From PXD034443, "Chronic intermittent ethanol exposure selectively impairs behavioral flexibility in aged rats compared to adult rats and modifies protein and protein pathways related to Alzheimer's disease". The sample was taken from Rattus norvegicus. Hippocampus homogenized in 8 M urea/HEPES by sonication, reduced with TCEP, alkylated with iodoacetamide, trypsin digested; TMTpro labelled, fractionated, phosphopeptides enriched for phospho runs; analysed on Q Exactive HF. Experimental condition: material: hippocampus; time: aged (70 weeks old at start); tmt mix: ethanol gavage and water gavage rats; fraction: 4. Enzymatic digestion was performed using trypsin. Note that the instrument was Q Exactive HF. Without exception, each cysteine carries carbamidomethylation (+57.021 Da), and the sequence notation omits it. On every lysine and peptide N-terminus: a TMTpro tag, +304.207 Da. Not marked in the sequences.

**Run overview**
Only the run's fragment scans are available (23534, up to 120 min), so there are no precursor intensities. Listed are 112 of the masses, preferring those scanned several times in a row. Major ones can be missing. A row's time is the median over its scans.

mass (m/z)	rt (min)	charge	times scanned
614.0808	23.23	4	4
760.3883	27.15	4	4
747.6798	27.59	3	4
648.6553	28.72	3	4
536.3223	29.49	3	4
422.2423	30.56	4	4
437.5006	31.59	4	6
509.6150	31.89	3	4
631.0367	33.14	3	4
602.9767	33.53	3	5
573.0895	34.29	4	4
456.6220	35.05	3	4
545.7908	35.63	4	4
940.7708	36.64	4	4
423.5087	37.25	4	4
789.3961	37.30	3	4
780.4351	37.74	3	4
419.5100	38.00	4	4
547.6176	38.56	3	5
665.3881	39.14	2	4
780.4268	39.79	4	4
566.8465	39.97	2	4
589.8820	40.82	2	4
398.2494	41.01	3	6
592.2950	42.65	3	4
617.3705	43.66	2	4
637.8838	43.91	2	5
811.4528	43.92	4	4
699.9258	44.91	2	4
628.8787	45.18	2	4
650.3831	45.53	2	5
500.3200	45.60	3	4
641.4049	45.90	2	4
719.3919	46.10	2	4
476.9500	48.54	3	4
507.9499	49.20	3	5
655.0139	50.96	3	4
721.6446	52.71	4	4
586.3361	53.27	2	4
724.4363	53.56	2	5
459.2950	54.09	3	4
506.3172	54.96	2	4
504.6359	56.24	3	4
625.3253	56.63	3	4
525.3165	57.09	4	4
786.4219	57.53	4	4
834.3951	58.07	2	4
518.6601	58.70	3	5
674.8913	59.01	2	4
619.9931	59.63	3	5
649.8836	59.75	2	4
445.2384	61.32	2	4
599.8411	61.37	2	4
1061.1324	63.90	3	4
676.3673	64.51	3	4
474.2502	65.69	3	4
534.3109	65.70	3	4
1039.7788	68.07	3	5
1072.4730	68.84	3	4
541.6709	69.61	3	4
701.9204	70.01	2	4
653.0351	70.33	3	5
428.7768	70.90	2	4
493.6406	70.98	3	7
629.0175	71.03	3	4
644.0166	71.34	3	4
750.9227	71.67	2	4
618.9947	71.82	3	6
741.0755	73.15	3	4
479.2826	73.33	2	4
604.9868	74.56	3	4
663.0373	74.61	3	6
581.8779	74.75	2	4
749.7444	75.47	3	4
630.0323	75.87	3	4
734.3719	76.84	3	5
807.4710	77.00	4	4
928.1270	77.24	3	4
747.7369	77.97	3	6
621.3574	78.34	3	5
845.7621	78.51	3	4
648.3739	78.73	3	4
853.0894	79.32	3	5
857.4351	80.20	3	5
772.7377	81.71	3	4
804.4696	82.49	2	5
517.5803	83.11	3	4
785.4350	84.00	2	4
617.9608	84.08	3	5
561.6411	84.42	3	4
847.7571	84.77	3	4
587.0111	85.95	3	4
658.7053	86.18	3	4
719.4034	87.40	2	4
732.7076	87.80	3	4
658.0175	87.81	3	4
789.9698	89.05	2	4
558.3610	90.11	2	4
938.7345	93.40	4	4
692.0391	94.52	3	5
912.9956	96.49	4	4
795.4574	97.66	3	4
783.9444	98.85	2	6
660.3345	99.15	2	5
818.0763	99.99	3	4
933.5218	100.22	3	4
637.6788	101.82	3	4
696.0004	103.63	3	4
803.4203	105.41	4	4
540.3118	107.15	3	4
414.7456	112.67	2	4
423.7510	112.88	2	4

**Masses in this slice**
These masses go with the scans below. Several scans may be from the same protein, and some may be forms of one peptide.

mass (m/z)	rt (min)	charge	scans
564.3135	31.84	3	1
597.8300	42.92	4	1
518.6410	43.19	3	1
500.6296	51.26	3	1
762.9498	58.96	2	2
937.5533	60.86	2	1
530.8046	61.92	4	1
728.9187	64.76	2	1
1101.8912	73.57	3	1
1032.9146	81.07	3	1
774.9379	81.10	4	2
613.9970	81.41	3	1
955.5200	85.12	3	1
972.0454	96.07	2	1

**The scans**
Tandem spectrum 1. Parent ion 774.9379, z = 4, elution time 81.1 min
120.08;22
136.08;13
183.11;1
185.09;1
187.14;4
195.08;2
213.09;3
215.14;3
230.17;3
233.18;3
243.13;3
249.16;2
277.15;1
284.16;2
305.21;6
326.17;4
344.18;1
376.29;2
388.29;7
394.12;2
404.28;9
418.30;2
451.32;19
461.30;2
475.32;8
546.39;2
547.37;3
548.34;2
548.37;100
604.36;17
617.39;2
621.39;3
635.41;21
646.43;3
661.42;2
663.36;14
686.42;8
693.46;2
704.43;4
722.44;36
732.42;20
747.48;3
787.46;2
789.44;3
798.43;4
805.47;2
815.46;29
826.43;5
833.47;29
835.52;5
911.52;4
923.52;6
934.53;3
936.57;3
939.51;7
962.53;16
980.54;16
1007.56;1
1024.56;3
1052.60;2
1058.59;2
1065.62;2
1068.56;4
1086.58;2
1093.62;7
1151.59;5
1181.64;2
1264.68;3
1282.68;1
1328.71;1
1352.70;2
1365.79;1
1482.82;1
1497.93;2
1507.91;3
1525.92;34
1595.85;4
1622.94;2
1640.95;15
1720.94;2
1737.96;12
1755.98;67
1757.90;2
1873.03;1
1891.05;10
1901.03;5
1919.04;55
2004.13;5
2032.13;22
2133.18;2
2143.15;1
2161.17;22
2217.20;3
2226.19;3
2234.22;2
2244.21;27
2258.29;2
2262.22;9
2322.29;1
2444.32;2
Annotation: y1 451.32, y2 548.37, y3 635.41, y4 722.44, y5 835.52, y6 936.57, y7 1065.62, y12 2004.13, b1 404.28, b2 475.32, b3 604.36, b4 732.42, b5 833.47, b6 980.54, b7 1093.62, b8 1525.92, b9 1640.95, b10 1755.98, b11 1919.04, b12 2032.13, b13 2161.17, b14 2262.22, y3-H2O 617.39, y4-H2O 704.43, b5-H2O 815.46, b6-H2O 962.53, b8-H2O 1507.91, b9-H2O 1622.94, b10-H2O 1737.96, b11-H2O 1901.03, b12-H2O 2+ 1007.56, b13-H2O 2143.15, b14-H2O 2244.21, b16-H2O 2444.32, a1 376.29, a5 805.47, a8 1497.93, a11 1891.05, a13 2133.18, a14 2234.22, int(SP) 185.09, int(TL-CO) 187.14, int(TL) 215.14, int(LE) 243.13, int(YL-CO) 249.16, int(YL) 277.15, int(LET-H2O) 326.17, int(LET) 344.18, int(DDY) 394.12, int(IK) 546.39, int(IKD) 661.42, int(KDD) 663.36, int(FIK) 693.46, int(KDDY) 826.43, Imm-F 120.08, Imm-Y 136.08, tag ion 305.21
Top hit: VAEQTFIKDDYLETLSSPK
Probability correct: 99%
Source protein: SH3-containing GRB2-like protein 3-interacting protein 1 (Sgip1, P0DJJ3)

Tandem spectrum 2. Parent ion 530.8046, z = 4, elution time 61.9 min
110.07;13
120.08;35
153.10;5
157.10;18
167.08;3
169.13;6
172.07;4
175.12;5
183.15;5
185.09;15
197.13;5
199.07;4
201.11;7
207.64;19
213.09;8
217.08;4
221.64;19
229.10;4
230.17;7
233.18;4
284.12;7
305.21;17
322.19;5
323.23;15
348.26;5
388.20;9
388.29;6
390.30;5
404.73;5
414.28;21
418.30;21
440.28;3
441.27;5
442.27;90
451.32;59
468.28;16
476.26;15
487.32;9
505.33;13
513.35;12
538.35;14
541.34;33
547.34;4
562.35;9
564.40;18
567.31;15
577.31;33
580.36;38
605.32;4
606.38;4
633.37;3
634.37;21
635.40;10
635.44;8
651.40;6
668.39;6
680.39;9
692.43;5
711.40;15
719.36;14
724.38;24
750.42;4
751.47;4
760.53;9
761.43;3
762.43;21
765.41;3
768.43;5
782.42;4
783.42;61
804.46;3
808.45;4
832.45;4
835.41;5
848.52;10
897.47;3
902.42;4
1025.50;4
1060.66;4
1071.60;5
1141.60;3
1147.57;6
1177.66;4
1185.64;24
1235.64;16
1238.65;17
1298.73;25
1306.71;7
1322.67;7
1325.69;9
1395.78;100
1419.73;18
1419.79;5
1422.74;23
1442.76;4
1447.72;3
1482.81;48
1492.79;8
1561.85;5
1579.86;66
Annotation: y1 451.32, y6 1071.60, y7 1185.64, y8 1298.73, y9 1395.78, y10 1482.81, y11 1579.86, b1 442.27, b1 2+ 221.64, b2 541.34, b10 1442.76, y2-NH3 562.35, y11-H2O 1561.85, a1 414.28, a2 513.35, int(PS-CO) 157.10, int(PS-H2O) 167.08, int(VP-CO) 169.13, int(PS) 185.09, int(VP) 197.13, int(PLNLE) 567.31, Imm-H 110.07, tag ion 305.21
Top hit: HVPSPLNLEEVQK and a sodium ion in place of a proton (+21.982 Da), position not fixed by the fragments
Probability correct: 90%
Source protein: SH3-containing GRB2-like protein 3-interacting protein 1 (Sgip1, P0DJJ3)

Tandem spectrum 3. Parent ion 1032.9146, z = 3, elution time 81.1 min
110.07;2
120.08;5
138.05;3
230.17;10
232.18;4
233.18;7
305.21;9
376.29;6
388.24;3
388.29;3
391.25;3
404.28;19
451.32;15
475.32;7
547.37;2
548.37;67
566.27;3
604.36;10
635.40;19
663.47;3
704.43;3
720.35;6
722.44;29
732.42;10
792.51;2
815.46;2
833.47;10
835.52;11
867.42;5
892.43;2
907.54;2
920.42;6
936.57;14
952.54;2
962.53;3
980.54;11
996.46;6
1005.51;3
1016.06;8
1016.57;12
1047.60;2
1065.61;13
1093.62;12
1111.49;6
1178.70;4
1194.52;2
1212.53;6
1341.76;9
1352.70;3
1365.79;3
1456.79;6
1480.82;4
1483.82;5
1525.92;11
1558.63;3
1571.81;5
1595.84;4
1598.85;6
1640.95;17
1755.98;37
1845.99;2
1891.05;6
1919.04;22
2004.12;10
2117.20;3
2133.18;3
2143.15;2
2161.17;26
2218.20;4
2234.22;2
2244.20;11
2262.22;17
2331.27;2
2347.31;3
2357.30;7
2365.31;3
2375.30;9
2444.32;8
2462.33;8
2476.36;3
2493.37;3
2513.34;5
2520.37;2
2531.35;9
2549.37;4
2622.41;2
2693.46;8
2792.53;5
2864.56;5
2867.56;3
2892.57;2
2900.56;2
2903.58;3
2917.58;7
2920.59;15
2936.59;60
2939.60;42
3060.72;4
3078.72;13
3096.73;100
Same neutral mass as scan 1, in a different charge state and at about the same time. Shared peaks include that scan's y1, y2, y3, y4, y5, y6, y7 and y12.
Annotation: y1 451.32, y2 548.37, y3 635.40, y4 722.44, y5 835.52, y6 936.57, y7 1065.61, y8 1178.70, y9 1341.76, y10 1456.79, y11 1571.81, y12 2004.12, y13 2117.20, y15 2365.31, y16 2493.37, y17 2622.41, y18 2693.46, b1 404.28, b2 475.32, b3 604.36, b4 732.42, b5 833.47, b6 980.54, b7 1093.62, b8 1525.92, b9 1640.95, b10 1755.98, b11 1919.04, b12 2+ 1016.57, b13 2161.17, b14 2262.22, b15 2375.30, b16 2462.33, b17 2549.37, y4-H2O 704.43, y7-H2O 1047.60, y15-H2O 2347.31, y16-NH3 2476.36, b5-H2O 815.46, b6-H2O 962.53, b13-H2O 2143.15, b14-H2O 2244.20, b15-H2O 2357.30, b16-H2O 2444.32, b17-H2O 2531.35, a1 376.29, a6 952.54, a11 1891.05, a13 2133.18, a14 2234.22, precursor 3096.73, Imm-F 120.08, tag ion 305.21
Top hit: VAEQTFIKDDYLETLSSPK
Probability correct: 99%
Source protein: SH3-containing GRB2-like protein 3-interacting protein 1 (Sgip1, P0DJJ3)

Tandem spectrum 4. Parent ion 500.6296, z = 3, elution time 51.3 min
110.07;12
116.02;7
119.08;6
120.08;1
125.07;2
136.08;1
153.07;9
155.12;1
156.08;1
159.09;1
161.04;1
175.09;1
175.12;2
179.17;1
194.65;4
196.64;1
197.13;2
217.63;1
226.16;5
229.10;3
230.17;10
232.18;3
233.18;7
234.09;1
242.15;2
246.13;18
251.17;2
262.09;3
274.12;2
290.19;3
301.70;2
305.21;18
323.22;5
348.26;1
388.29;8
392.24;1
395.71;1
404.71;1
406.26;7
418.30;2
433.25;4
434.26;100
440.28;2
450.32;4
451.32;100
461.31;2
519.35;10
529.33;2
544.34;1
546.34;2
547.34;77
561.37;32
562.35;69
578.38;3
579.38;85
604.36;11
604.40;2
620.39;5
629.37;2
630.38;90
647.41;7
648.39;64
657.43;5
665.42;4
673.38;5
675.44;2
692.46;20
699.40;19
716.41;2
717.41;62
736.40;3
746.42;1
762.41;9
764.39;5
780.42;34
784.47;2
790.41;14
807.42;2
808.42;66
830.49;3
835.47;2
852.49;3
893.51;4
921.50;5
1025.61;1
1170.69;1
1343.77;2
Annotation: y1 451.32, y1 2+ 226.16, y2 579.38, y2 2+ 290.19, y3 692.46, y4 852.49, b1 434.26, b2 547.34, b3 648.39, b4 808.42, b5 921.50, y2-H2O 561.37, y2-NH3 562.35, y3-NH3 675.44, y4-NH3 835.47, b2-H2O 529.33, b3-H2O 630.38, b4-H2O 790.41, a1 406.26, a2 519.35, a3 620.39, a4 780.42, a5 893.51, int(TC-CO) 234.09, int(IQ) 242.15, int(CI-CO) 246.13, int(TC) 262.09, int(CI) 274.12, tag ion 305.21
Top hit: EITCIQK
Probability correct: 99%
Source protein: Thrombospondin type-1 domain-containing protein 7A (Thsd7a, F1MA97)

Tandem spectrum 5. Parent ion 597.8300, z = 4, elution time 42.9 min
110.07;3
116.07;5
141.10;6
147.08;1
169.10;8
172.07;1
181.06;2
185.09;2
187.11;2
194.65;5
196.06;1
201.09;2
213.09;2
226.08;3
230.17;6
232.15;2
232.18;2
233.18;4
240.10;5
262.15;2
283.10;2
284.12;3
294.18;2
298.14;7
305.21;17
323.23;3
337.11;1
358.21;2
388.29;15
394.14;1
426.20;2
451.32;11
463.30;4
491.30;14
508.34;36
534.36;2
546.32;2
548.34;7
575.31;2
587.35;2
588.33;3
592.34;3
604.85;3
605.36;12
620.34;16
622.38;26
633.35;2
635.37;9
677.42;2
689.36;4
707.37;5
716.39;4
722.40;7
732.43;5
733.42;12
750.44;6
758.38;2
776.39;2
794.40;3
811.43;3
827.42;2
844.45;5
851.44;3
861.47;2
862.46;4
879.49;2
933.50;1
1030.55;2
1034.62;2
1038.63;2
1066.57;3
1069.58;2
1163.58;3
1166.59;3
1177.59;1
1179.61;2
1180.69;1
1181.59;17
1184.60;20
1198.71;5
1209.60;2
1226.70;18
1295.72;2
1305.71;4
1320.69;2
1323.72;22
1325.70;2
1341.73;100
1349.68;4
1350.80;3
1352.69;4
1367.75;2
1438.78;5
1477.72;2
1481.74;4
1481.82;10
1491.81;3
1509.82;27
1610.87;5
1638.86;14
Annotation: y1 451.32, y2 508.34, y3 622.38, y4 750.44, y5 879.49, b1 491.30, b2 620.34, b3 707.37, b4 794.40, b5 1226.70, b6 1341.73, b7 1438.78, b8 1509.82, b9 1638.86, y3-NH3 605.36, y4-H2O 732.43, y4-NH3 733.42, y5-H2O 861.47, y5-NH3 862.46, y6-NH3 933.50, y7-NH3 1030.55, b3-H2O 689.36, b4-H2O 776.39, b5-H2O 2+ 604.85, b6-H2O 1323.72, b8-H2O 1491.81, b9-NH3 2+ 811.43, a1 463.30, a2 592.34, a5 1198.71, a8 1481.82, a9 1610.87, int(PA-CO) 141.10, int(PA) 169.10, int(NG) 172.07, int(DP-CO) 185.09, int(AE) 201.09, int(DP) 213.09, int(DPA) 284.12, int(PAE) 298.14, int(PAEQ) 426.20, int(KD) 548.34, int(SKD) 635.37, int(SSKD) 722.40, tag ion 305.21
Top hit: WESSKDPAEQNGK
Probability correct: 99%
Source protein: Eukaryotic translation initiation factor 4 gamma, 3 (Eif4g3, A0A8I6A378)

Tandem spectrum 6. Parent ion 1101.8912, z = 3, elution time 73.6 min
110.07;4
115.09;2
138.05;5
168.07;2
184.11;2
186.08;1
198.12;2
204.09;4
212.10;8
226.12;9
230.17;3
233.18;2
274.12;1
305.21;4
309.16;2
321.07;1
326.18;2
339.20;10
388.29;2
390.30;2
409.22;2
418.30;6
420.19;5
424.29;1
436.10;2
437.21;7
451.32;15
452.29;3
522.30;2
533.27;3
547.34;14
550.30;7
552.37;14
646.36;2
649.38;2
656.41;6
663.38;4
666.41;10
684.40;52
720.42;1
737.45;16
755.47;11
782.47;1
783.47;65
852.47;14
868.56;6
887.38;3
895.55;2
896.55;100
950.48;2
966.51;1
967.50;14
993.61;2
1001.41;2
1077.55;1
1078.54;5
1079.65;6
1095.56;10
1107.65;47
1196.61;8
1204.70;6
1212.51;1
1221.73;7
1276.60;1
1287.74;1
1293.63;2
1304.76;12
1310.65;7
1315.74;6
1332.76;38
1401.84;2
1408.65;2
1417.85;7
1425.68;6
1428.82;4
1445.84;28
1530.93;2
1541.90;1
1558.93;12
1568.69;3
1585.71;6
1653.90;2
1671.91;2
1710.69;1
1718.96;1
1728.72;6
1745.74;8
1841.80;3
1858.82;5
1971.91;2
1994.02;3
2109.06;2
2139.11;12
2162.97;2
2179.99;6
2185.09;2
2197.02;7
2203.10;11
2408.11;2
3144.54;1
Annotation: y1 451.32, y2 552.37, y3 666.41, y4 737.45, y5 852.47, y6 967.50, y7 1095.56, y8 1196.61, y9 1310.65, y10 1425.68, y11 1585.71, y12 1745.74, y13 1858.82, y14 1971.91, y16 2197.02, y18 2408.11, b1 418.30, b2 547.34, b3 684.40, b4 783.47, b5 896.55, b6 993.61, b7 1107.65, b8 1204.70, b9 1332.76, b10 1445.84, b11 1558.93, b12 1718.96, b14 1994.02, y3-NH3 649.38, y4-NH3 720.42, y6-NH3 950.48, y7-H2O 1077.55, y7-NH3 1078.54, y9-NH3 1293.63, y10-NH3 1408.65, y11-NH3 1568.69, y12-NH3 1728.72, y13-NH3 1841.80, y16-NH3 2179.99, b9-NH3 1315.74, b10-NH3 1428.82, b11-NH3 1541.90, a1 390.30, a3 656.41, a4 755.47, a5 868.56, a7 1079.65, a9 1304.76, a10 1417.85, a11 1530.93, int(PN-CO) 184.11, int(PQ-CO) 198.12, int(PN) 212.10, int(PQ) 226.12, int(LC) 274.12, int(PNP) 309.16, int(CC) 321.07, int(PQL) 339.20, int(CCD) 436.10, int(PNPQ) 437.21, int(PQLL) 452.29, int(PNPQL) 550.30, int(PNPQLL) 663.38, Imm-H 110.07, tag ion 305.21
Top hit: LEHVLPNPQLLCCDNTQN[Deamidated]DANTK
Probability correct: 99%
Source protein: SH3-containing GRB2-like protein 3-interacting protein 1 (Sgip1, P0DJJ3)

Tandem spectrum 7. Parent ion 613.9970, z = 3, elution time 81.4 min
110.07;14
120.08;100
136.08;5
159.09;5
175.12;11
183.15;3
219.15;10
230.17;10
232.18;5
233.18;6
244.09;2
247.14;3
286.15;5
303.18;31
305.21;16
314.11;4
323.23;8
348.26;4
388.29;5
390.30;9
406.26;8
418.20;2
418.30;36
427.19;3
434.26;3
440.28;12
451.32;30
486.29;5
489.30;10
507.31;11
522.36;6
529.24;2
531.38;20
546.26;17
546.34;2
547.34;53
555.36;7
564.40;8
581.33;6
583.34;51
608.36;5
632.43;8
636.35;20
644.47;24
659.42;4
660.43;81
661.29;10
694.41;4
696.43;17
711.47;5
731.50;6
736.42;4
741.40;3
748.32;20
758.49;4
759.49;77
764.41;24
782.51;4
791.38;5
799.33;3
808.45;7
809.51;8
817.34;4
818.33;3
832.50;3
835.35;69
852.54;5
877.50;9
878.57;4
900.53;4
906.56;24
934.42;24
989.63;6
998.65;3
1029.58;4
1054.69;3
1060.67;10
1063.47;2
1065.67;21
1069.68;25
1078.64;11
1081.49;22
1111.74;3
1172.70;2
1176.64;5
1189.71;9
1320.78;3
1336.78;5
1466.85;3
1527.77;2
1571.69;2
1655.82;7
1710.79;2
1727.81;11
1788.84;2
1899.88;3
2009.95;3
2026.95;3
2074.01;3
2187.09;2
Annotation: y1 175.12, y2 303.18, y3 418.20, y4 546.26, y5 661.29, y6 748.32, y7 835.35, y8 934.42, y9 1081.49, b1 418.30, b2 547.34, b3 660.43, b4 759.49, b5 906.56, y2-NH3 286.15, y4-NH3 529.24, y7-H2O 817.34, y7-NH3 818.33, y9-H2O 1063.47, a1 390.30, a3 632.43, a4 731.50, a5 878.57, int(VF-CO) 219.15, int(DQ) 244.09, int(VF) 247.14, Imm-F 120.08, tag ion 305.21
Top hit: LEIVFVSSDQDQR
Probability correct: 99%
Source protein: Nucleoredoxin (Nxn, A0A8I6A4C2)

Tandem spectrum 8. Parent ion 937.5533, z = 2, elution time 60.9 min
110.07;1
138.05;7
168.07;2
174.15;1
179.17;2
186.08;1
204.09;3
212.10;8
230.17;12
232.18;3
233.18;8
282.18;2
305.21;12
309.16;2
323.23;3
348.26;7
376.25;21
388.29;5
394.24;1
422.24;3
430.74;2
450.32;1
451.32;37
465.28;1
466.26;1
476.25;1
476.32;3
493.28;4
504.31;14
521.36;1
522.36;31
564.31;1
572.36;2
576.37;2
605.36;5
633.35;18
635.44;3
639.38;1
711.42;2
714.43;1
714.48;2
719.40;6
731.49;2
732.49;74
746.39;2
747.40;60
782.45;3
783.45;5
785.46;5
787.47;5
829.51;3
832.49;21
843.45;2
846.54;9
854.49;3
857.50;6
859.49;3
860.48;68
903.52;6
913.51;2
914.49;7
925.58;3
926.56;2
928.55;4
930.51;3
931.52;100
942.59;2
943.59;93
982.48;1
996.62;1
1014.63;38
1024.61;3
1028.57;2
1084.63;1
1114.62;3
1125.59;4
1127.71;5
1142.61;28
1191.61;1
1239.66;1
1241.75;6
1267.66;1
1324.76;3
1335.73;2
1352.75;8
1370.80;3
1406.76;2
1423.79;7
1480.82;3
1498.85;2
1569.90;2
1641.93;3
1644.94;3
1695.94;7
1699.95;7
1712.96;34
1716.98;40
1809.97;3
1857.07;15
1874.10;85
Annotation: y1 451.32, y2 522.36, y3 635.44, y4 732.49, y5 846.54, y6 943.59, y7 1014.63, y8 1127.71, y9 1241.75, y10 1370.80, y11 1498.85, b1 376.25, b2 504.31, b3 633.35, b4 747.40, b5 860.48, b6 931.52, b7 1028.57, b8 1142.61, b9 1239.66, b10 1352.75, b11 1423.79, y4-H2O 714.48, y5-NH3 829.51, y6-NH3 926.56, b5-NH3 843.45, b6-H2O 913.51, b6-NH3 914.49, b8-NH3 1125.59, b10-NH3 1335.73, b11-NH3 1406.76, a1 348.26, a2 476.32, a3 605.36, a4 719.40, a5 832.49, a6 903.52, a8 1114.62, a10 1324.76, precursor-H2O 2+ 928.55, precursor 1874.10, int(PN) 212.10, int(IAP) 282.18, int(PNP) 309.16, int(PNPL) 422.24, int(PNPLA) 493.28, tag ion 305.21
Top hit: AQENIAPNPLAK
Probability correct: 99%
Source protein: Protein OSCP1 (Oscp1, Q4QQS3)

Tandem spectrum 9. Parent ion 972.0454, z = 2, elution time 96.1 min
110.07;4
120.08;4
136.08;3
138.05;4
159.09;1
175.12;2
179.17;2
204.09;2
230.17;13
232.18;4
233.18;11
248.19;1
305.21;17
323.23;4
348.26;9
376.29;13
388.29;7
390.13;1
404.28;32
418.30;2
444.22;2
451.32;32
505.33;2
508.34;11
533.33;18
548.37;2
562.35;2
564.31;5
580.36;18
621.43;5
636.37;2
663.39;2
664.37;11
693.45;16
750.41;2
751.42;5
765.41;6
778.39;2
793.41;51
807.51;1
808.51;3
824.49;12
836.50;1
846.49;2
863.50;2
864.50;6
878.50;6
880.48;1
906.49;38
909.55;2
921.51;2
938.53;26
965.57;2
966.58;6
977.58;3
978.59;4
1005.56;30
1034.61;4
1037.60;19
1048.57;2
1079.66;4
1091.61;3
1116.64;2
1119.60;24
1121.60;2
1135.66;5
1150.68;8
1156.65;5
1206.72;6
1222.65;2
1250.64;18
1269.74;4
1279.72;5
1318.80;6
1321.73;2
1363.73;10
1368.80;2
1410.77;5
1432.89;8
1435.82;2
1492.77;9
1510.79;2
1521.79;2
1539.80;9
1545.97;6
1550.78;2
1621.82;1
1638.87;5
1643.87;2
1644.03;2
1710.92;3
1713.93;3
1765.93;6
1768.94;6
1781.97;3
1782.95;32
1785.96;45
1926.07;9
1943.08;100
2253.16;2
Annotation: y1 451.32, y2 580.36, y3 693.45, y4 824.49, y5 938.53, y6 1037.60, y7 1150.68, y8 1279.72, y9 1410.77, y10 1539.80, b1 404.28, b2 533.33, b3 664.37, b4 793.41, b5 906.49, b6 1005.56, b7 1119.60, b8 1250.64, b9 1363.73, b10 1492.77, y2-H2O 562.35, y5-NH3 921.51, y10-H2O 1521.79, a1 376.29, a2 505.33, a3 636.37, a4 765.41, a5 878.50, a7 1091.61, a8 1222.65, precursor 1943.08, int(EME) 390.13, tag ion 305.21
Top hit: VEMEIVNMLEK
Probability correct: 99%
Source protein: Tropomodulin-1 (Tmod1, P70567)
Further peaks fit a co-eluting peptide: VCVSLLGTWIGK, 2+, precursor 971.08. Ions: y2 508.34, b2 564.31, y3 621.43, b3 663.39, b4 750.41, y4 807.51, b5 863.50, y6 965.57

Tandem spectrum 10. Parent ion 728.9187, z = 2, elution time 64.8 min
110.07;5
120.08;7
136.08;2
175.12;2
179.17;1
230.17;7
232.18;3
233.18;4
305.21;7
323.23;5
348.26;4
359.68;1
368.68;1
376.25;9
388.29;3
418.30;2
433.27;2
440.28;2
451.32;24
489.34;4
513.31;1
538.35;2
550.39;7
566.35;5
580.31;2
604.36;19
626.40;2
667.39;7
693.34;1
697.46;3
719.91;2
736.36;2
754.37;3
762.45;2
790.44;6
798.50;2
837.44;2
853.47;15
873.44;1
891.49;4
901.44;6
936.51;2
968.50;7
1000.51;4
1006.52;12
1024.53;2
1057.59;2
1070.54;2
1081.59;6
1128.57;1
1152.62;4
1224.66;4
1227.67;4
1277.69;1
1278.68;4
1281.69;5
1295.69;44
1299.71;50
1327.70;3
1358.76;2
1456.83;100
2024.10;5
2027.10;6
Annotation: y1 451.32, y2 566.35, y3 667.39, y4 853.47, y5 968.50, y6 1081.59, b1 376.25, b2 489.34, b3 604.36, b4 790.44, b5 891.49, b6 1006.52, a1 348.26, a4 762.45, precursor-H2O 2+ 719.91, precursor 1456.83, tag ion 305.21
Top hit: ALDWTDK
Probability correct: 99%
Source protein: RCG53787 (Pdcd2l, A6JA87)

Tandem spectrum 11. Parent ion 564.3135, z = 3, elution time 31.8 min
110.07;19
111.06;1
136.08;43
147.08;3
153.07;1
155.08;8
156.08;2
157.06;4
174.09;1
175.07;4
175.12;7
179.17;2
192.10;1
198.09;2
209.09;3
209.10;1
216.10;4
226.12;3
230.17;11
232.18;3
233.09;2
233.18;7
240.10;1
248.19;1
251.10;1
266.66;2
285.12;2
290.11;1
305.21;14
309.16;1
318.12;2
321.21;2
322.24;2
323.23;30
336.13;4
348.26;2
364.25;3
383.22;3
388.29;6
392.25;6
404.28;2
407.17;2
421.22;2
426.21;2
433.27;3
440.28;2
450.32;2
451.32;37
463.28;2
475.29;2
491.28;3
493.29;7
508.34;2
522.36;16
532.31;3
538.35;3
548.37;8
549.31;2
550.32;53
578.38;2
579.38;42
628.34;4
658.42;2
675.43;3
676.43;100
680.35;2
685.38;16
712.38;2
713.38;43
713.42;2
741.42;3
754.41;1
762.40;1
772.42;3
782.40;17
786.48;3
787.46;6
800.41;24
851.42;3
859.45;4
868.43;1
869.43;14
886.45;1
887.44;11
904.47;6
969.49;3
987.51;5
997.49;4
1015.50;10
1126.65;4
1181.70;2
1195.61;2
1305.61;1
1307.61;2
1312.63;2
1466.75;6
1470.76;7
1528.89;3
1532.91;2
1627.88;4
Annotation: y1 451.32, y2 522.36, y3 579.38, y4 676.43, b1 392.25, b2 493.29, b3 550.32, b4 713.38, b5 800.41, b6 887.44, b7 1015.50, y4-H2O 658.42, y5-NH3 787.46, b2-H2O 475.29, b3-H2O 532.31, b5-H2O 782.40, b6-H2O 869.43, b7-H2O 997.49, a1 364.25, a4 685.38, a5 772.42, a6 859.45, a7 987.51, int(SS-CO) 147.08, int(PG) 155.08, int(SS-H2O) 157.06, int(SS) 175.07, int(SQ-H2O) 198.09, int(SQ) 216.10, int(QP) 226.12, int(YS-H2O) 233.09, int(YS) 251.10, Imm-Y 136.08, tag ion 305.21
Top hit: STGYSSQPGAK
Probability correct: 99%
Source protein: WASH complex subunit 5 (Washc5, A0A8I6AFP0)

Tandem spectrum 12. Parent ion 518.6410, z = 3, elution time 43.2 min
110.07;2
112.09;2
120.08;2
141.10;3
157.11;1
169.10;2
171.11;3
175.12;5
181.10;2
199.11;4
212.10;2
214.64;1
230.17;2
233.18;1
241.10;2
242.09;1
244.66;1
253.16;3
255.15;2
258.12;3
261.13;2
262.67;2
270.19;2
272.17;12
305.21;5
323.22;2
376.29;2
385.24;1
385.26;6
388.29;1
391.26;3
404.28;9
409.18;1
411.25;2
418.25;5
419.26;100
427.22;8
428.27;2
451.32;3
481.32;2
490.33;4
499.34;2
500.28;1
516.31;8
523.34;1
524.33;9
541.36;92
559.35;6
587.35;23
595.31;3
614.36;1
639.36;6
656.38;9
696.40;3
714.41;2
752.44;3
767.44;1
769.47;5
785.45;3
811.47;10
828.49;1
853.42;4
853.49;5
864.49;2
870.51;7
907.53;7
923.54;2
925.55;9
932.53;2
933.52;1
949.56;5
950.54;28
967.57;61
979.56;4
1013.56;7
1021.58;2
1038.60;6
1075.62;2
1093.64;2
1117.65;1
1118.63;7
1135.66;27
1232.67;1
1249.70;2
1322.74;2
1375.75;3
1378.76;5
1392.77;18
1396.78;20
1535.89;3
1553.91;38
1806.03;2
Annotation: y1 175.12, y2 272.17, y3 428.27, y3 2+ 214.64, y4 541.36, y5 656.38, y6 769.47, y6 2+ 385.24, y7 870.51, y8 967.57, y9 1038.60, y10 1135.66, b1 419.26, b2 516.31, b3 587.35, b5 785.45, b7 1013.56, y1-H2O 157.11, y2-NH3 255.15, y3-NH3 411.25, y4-H2O 523.34, y4-NH3 524.33, y4-NH3 2+ 262.67, y5-NH3 639.36, y6-NH3 752.44, y7-NH3 853.49, y8-H2O 949.56, y8-NH3 950.54, y9-NH3 1021.58, y10-H2O 1117.65, y10-NH3 1118.63, b5-H2O 767.44, a1 391.26, a3 559.35, precursor 1553.91, int(PA-CO) 141.10, int(PA) 169.10, int(PT-CO) 171.11, int(PT-H2O) 181.10, int(PT) 199.11, int(IR) 270.19, int(PTID) 427.22, int(PAPTID) 595.31, int(PTIDIR) 696.40, Imm-R-NH3 112.09, tag ion 305.21
Top hit: NPAPTIDIRPR
Probability correct: 99%
Source protein: Gamma-aminobutyric acid receptor subunit gamma-2 (Gabrg2, P18508)

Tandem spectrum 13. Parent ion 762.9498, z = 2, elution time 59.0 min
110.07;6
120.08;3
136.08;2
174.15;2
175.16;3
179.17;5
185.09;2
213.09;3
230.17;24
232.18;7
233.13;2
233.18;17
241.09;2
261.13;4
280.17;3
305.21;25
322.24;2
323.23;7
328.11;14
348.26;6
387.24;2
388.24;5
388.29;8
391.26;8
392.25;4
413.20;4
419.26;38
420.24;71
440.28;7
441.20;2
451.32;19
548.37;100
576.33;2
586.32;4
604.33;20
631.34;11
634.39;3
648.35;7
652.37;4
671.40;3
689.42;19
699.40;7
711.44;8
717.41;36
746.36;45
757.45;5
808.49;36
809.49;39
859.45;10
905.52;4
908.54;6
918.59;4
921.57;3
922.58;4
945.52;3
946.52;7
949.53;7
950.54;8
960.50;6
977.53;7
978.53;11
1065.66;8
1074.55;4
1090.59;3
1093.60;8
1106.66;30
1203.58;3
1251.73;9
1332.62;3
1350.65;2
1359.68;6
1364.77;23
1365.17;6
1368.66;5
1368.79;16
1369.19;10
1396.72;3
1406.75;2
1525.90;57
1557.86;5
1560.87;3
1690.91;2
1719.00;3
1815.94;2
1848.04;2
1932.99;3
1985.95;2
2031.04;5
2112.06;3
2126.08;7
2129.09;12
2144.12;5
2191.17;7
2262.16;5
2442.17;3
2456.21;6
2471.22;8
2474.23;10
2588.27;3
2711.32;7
Annotation: y1 451.32, y2 548.37, y3 711.44, y4 808.49, y5 921.57, b1 420.24, b3 604.33, b4 717.41, b6 977.53, b3-H2O 586.32, b4-H2O 699.40, a1 392.25, a3 576.33, a4 689.42, a6 949.53, Imm-Y 136.08, tag ion 305.21
Top hit: DPSLPYPK
Probability correct: 99%
Source protein: WASH complex subunit 5 (Washc5, A0A8I6AFP0)

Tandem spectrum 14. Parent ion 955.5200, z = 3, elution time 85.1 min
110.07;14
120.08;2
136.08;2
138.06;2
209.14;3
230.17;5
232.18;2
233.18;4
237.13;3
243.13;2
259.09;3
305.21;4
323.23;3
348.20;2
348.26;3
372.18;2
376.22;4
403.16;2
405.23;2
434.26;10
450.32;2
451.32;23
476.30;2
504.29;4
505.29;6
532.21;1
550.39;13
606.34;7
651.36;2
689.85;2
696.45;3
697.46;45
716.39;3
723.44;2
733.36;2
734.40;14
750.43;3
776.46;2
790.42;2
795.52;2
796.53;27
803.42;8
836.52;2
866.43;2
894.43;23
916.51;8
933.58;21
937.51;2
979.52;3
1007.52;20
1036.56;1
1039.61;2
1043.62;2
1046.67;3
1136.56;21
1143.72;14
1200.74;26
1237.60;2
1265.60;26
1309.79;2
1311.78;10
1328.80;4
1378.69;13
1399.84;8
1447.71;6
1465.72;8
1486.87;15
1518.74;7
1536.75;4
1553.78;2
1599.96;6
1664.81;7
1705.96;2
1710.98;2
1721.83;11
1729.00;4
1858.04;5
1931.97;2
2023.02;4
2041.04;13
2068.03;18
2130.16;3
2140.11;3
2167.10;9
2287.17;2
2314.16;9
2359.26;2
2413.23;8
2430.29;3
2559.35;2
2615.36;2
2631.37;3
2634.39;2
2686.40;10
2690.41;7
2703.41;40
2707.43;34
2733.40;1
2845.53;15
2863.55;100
Annotation: y1 451.32, y2 550.39, y3 697.46, y4 796.53, y5 933.58, y6 1046.67, y7 1143.72, y8 1200.74, y9 1328.80, y10 1399.84, y11 1486.87, y12 1599.96, y13 1729.00, y14 1858.04, b1 434.26, b2 505.29, b3 606.34, b4 734.40, b5 894.43, b6 1007.52, b7 1136.56, b8 1265.60, b9 1378.69, b10 1465.72, b11 1536.75, b12 1664.81, b13 1721.83, b15 1931.97, y9-NH3 1311.78, y13-H2O 1710.98, b4-H2O 716.39, b10-H2O 1447.71, b11-H2O 1518.74, a5 866.43, a6 979.52, a8 1237.60, int(HV-CO) 209.14, int(HV) 237.13, int(IE) 243.13, int(EE) 259.09, int(PLH) 348.20, int(IEE) 372.18, int(CIE) 403.16, int(GPLH) 405.23, int(CIEE) 532.21, Imm-H 110.07, Imm-F 120.08, tag ion 305.21
Top hit: EATQCIEELSAQGPLHVFVK
Probability correct: 99%
Source protein: Eukaryotic translation initiation factor 4 gamma, 3 (Eif4g3, A0A8I6A378)

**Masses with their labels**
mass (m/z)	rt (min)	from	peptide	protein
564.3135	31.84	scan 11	STGYSSQPGAK	Washc5
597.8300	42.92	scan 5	WESSKDPAEQNGK	Eif4g3
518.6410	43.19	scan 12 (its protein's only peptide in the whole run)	NPAPTIDIRPR	Gabrg2 (rests on one peptide)
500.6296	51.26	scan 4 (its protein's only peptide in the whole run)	EITCIQK	Thsd7a (rests on one peptide)
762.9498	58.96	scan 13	DPSLPYPK	Washc5
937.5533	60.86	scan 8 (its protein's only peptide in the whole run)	AQENIAPNPLAK	Oscp1 (rests on one peptide)
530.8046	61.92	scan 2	HVPSPLNLEEVQK + a sodium ion in place of a proton (+21.982 Da) (site open)	Sgip1
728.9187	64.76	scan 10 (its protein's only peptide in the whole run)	ALDWTDK	Pdcd2l (rests on one peptide)
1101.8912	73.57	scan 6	LEHVLPNPQLLCCDNTQN[Deamidated]DANTK	Sgip1
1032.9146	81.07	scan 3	VAEQTFIKDDYLETLSSPK	Sgip1
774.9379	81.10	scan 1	VAEQTFIKDDYLETLSSPK	Sgip1
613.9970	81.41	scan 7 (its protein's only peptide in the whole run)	LEIVFVSSDQDQR	Nxn (rests on one peptide)
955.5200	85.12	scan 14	EATQCIEELSAQGPLHVFVK	Eif4g3
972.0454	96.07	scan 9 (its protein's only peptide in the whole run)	VEMEIVNMLEK	Tmod1 (rests on one peptide)

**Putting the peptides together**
- Scans 1, 2, 3 and 6: 3 peptides of SH3-containing GRB2-like protein 3-interacting protein 1 (Sgip1, P0DJJ3). These scans cover residues 368-380, 382-400 and 620-642 of its 827 residues.
- Scans 5 and 14: 2 peptides of Eukaryotic translation initiation factor 4 gamma, 3 (Eif4g3, A0A8I6A378). These scans cover residues 1425-1444 and 1733-1745 of its 1769 residues.
- Scans 11 and 13: 2 peptides of WASH complex subunit 5 (Washc5, A0A8I6AFP0). These scans cover residues 192-202 and 997-1004 of its 1161 residues.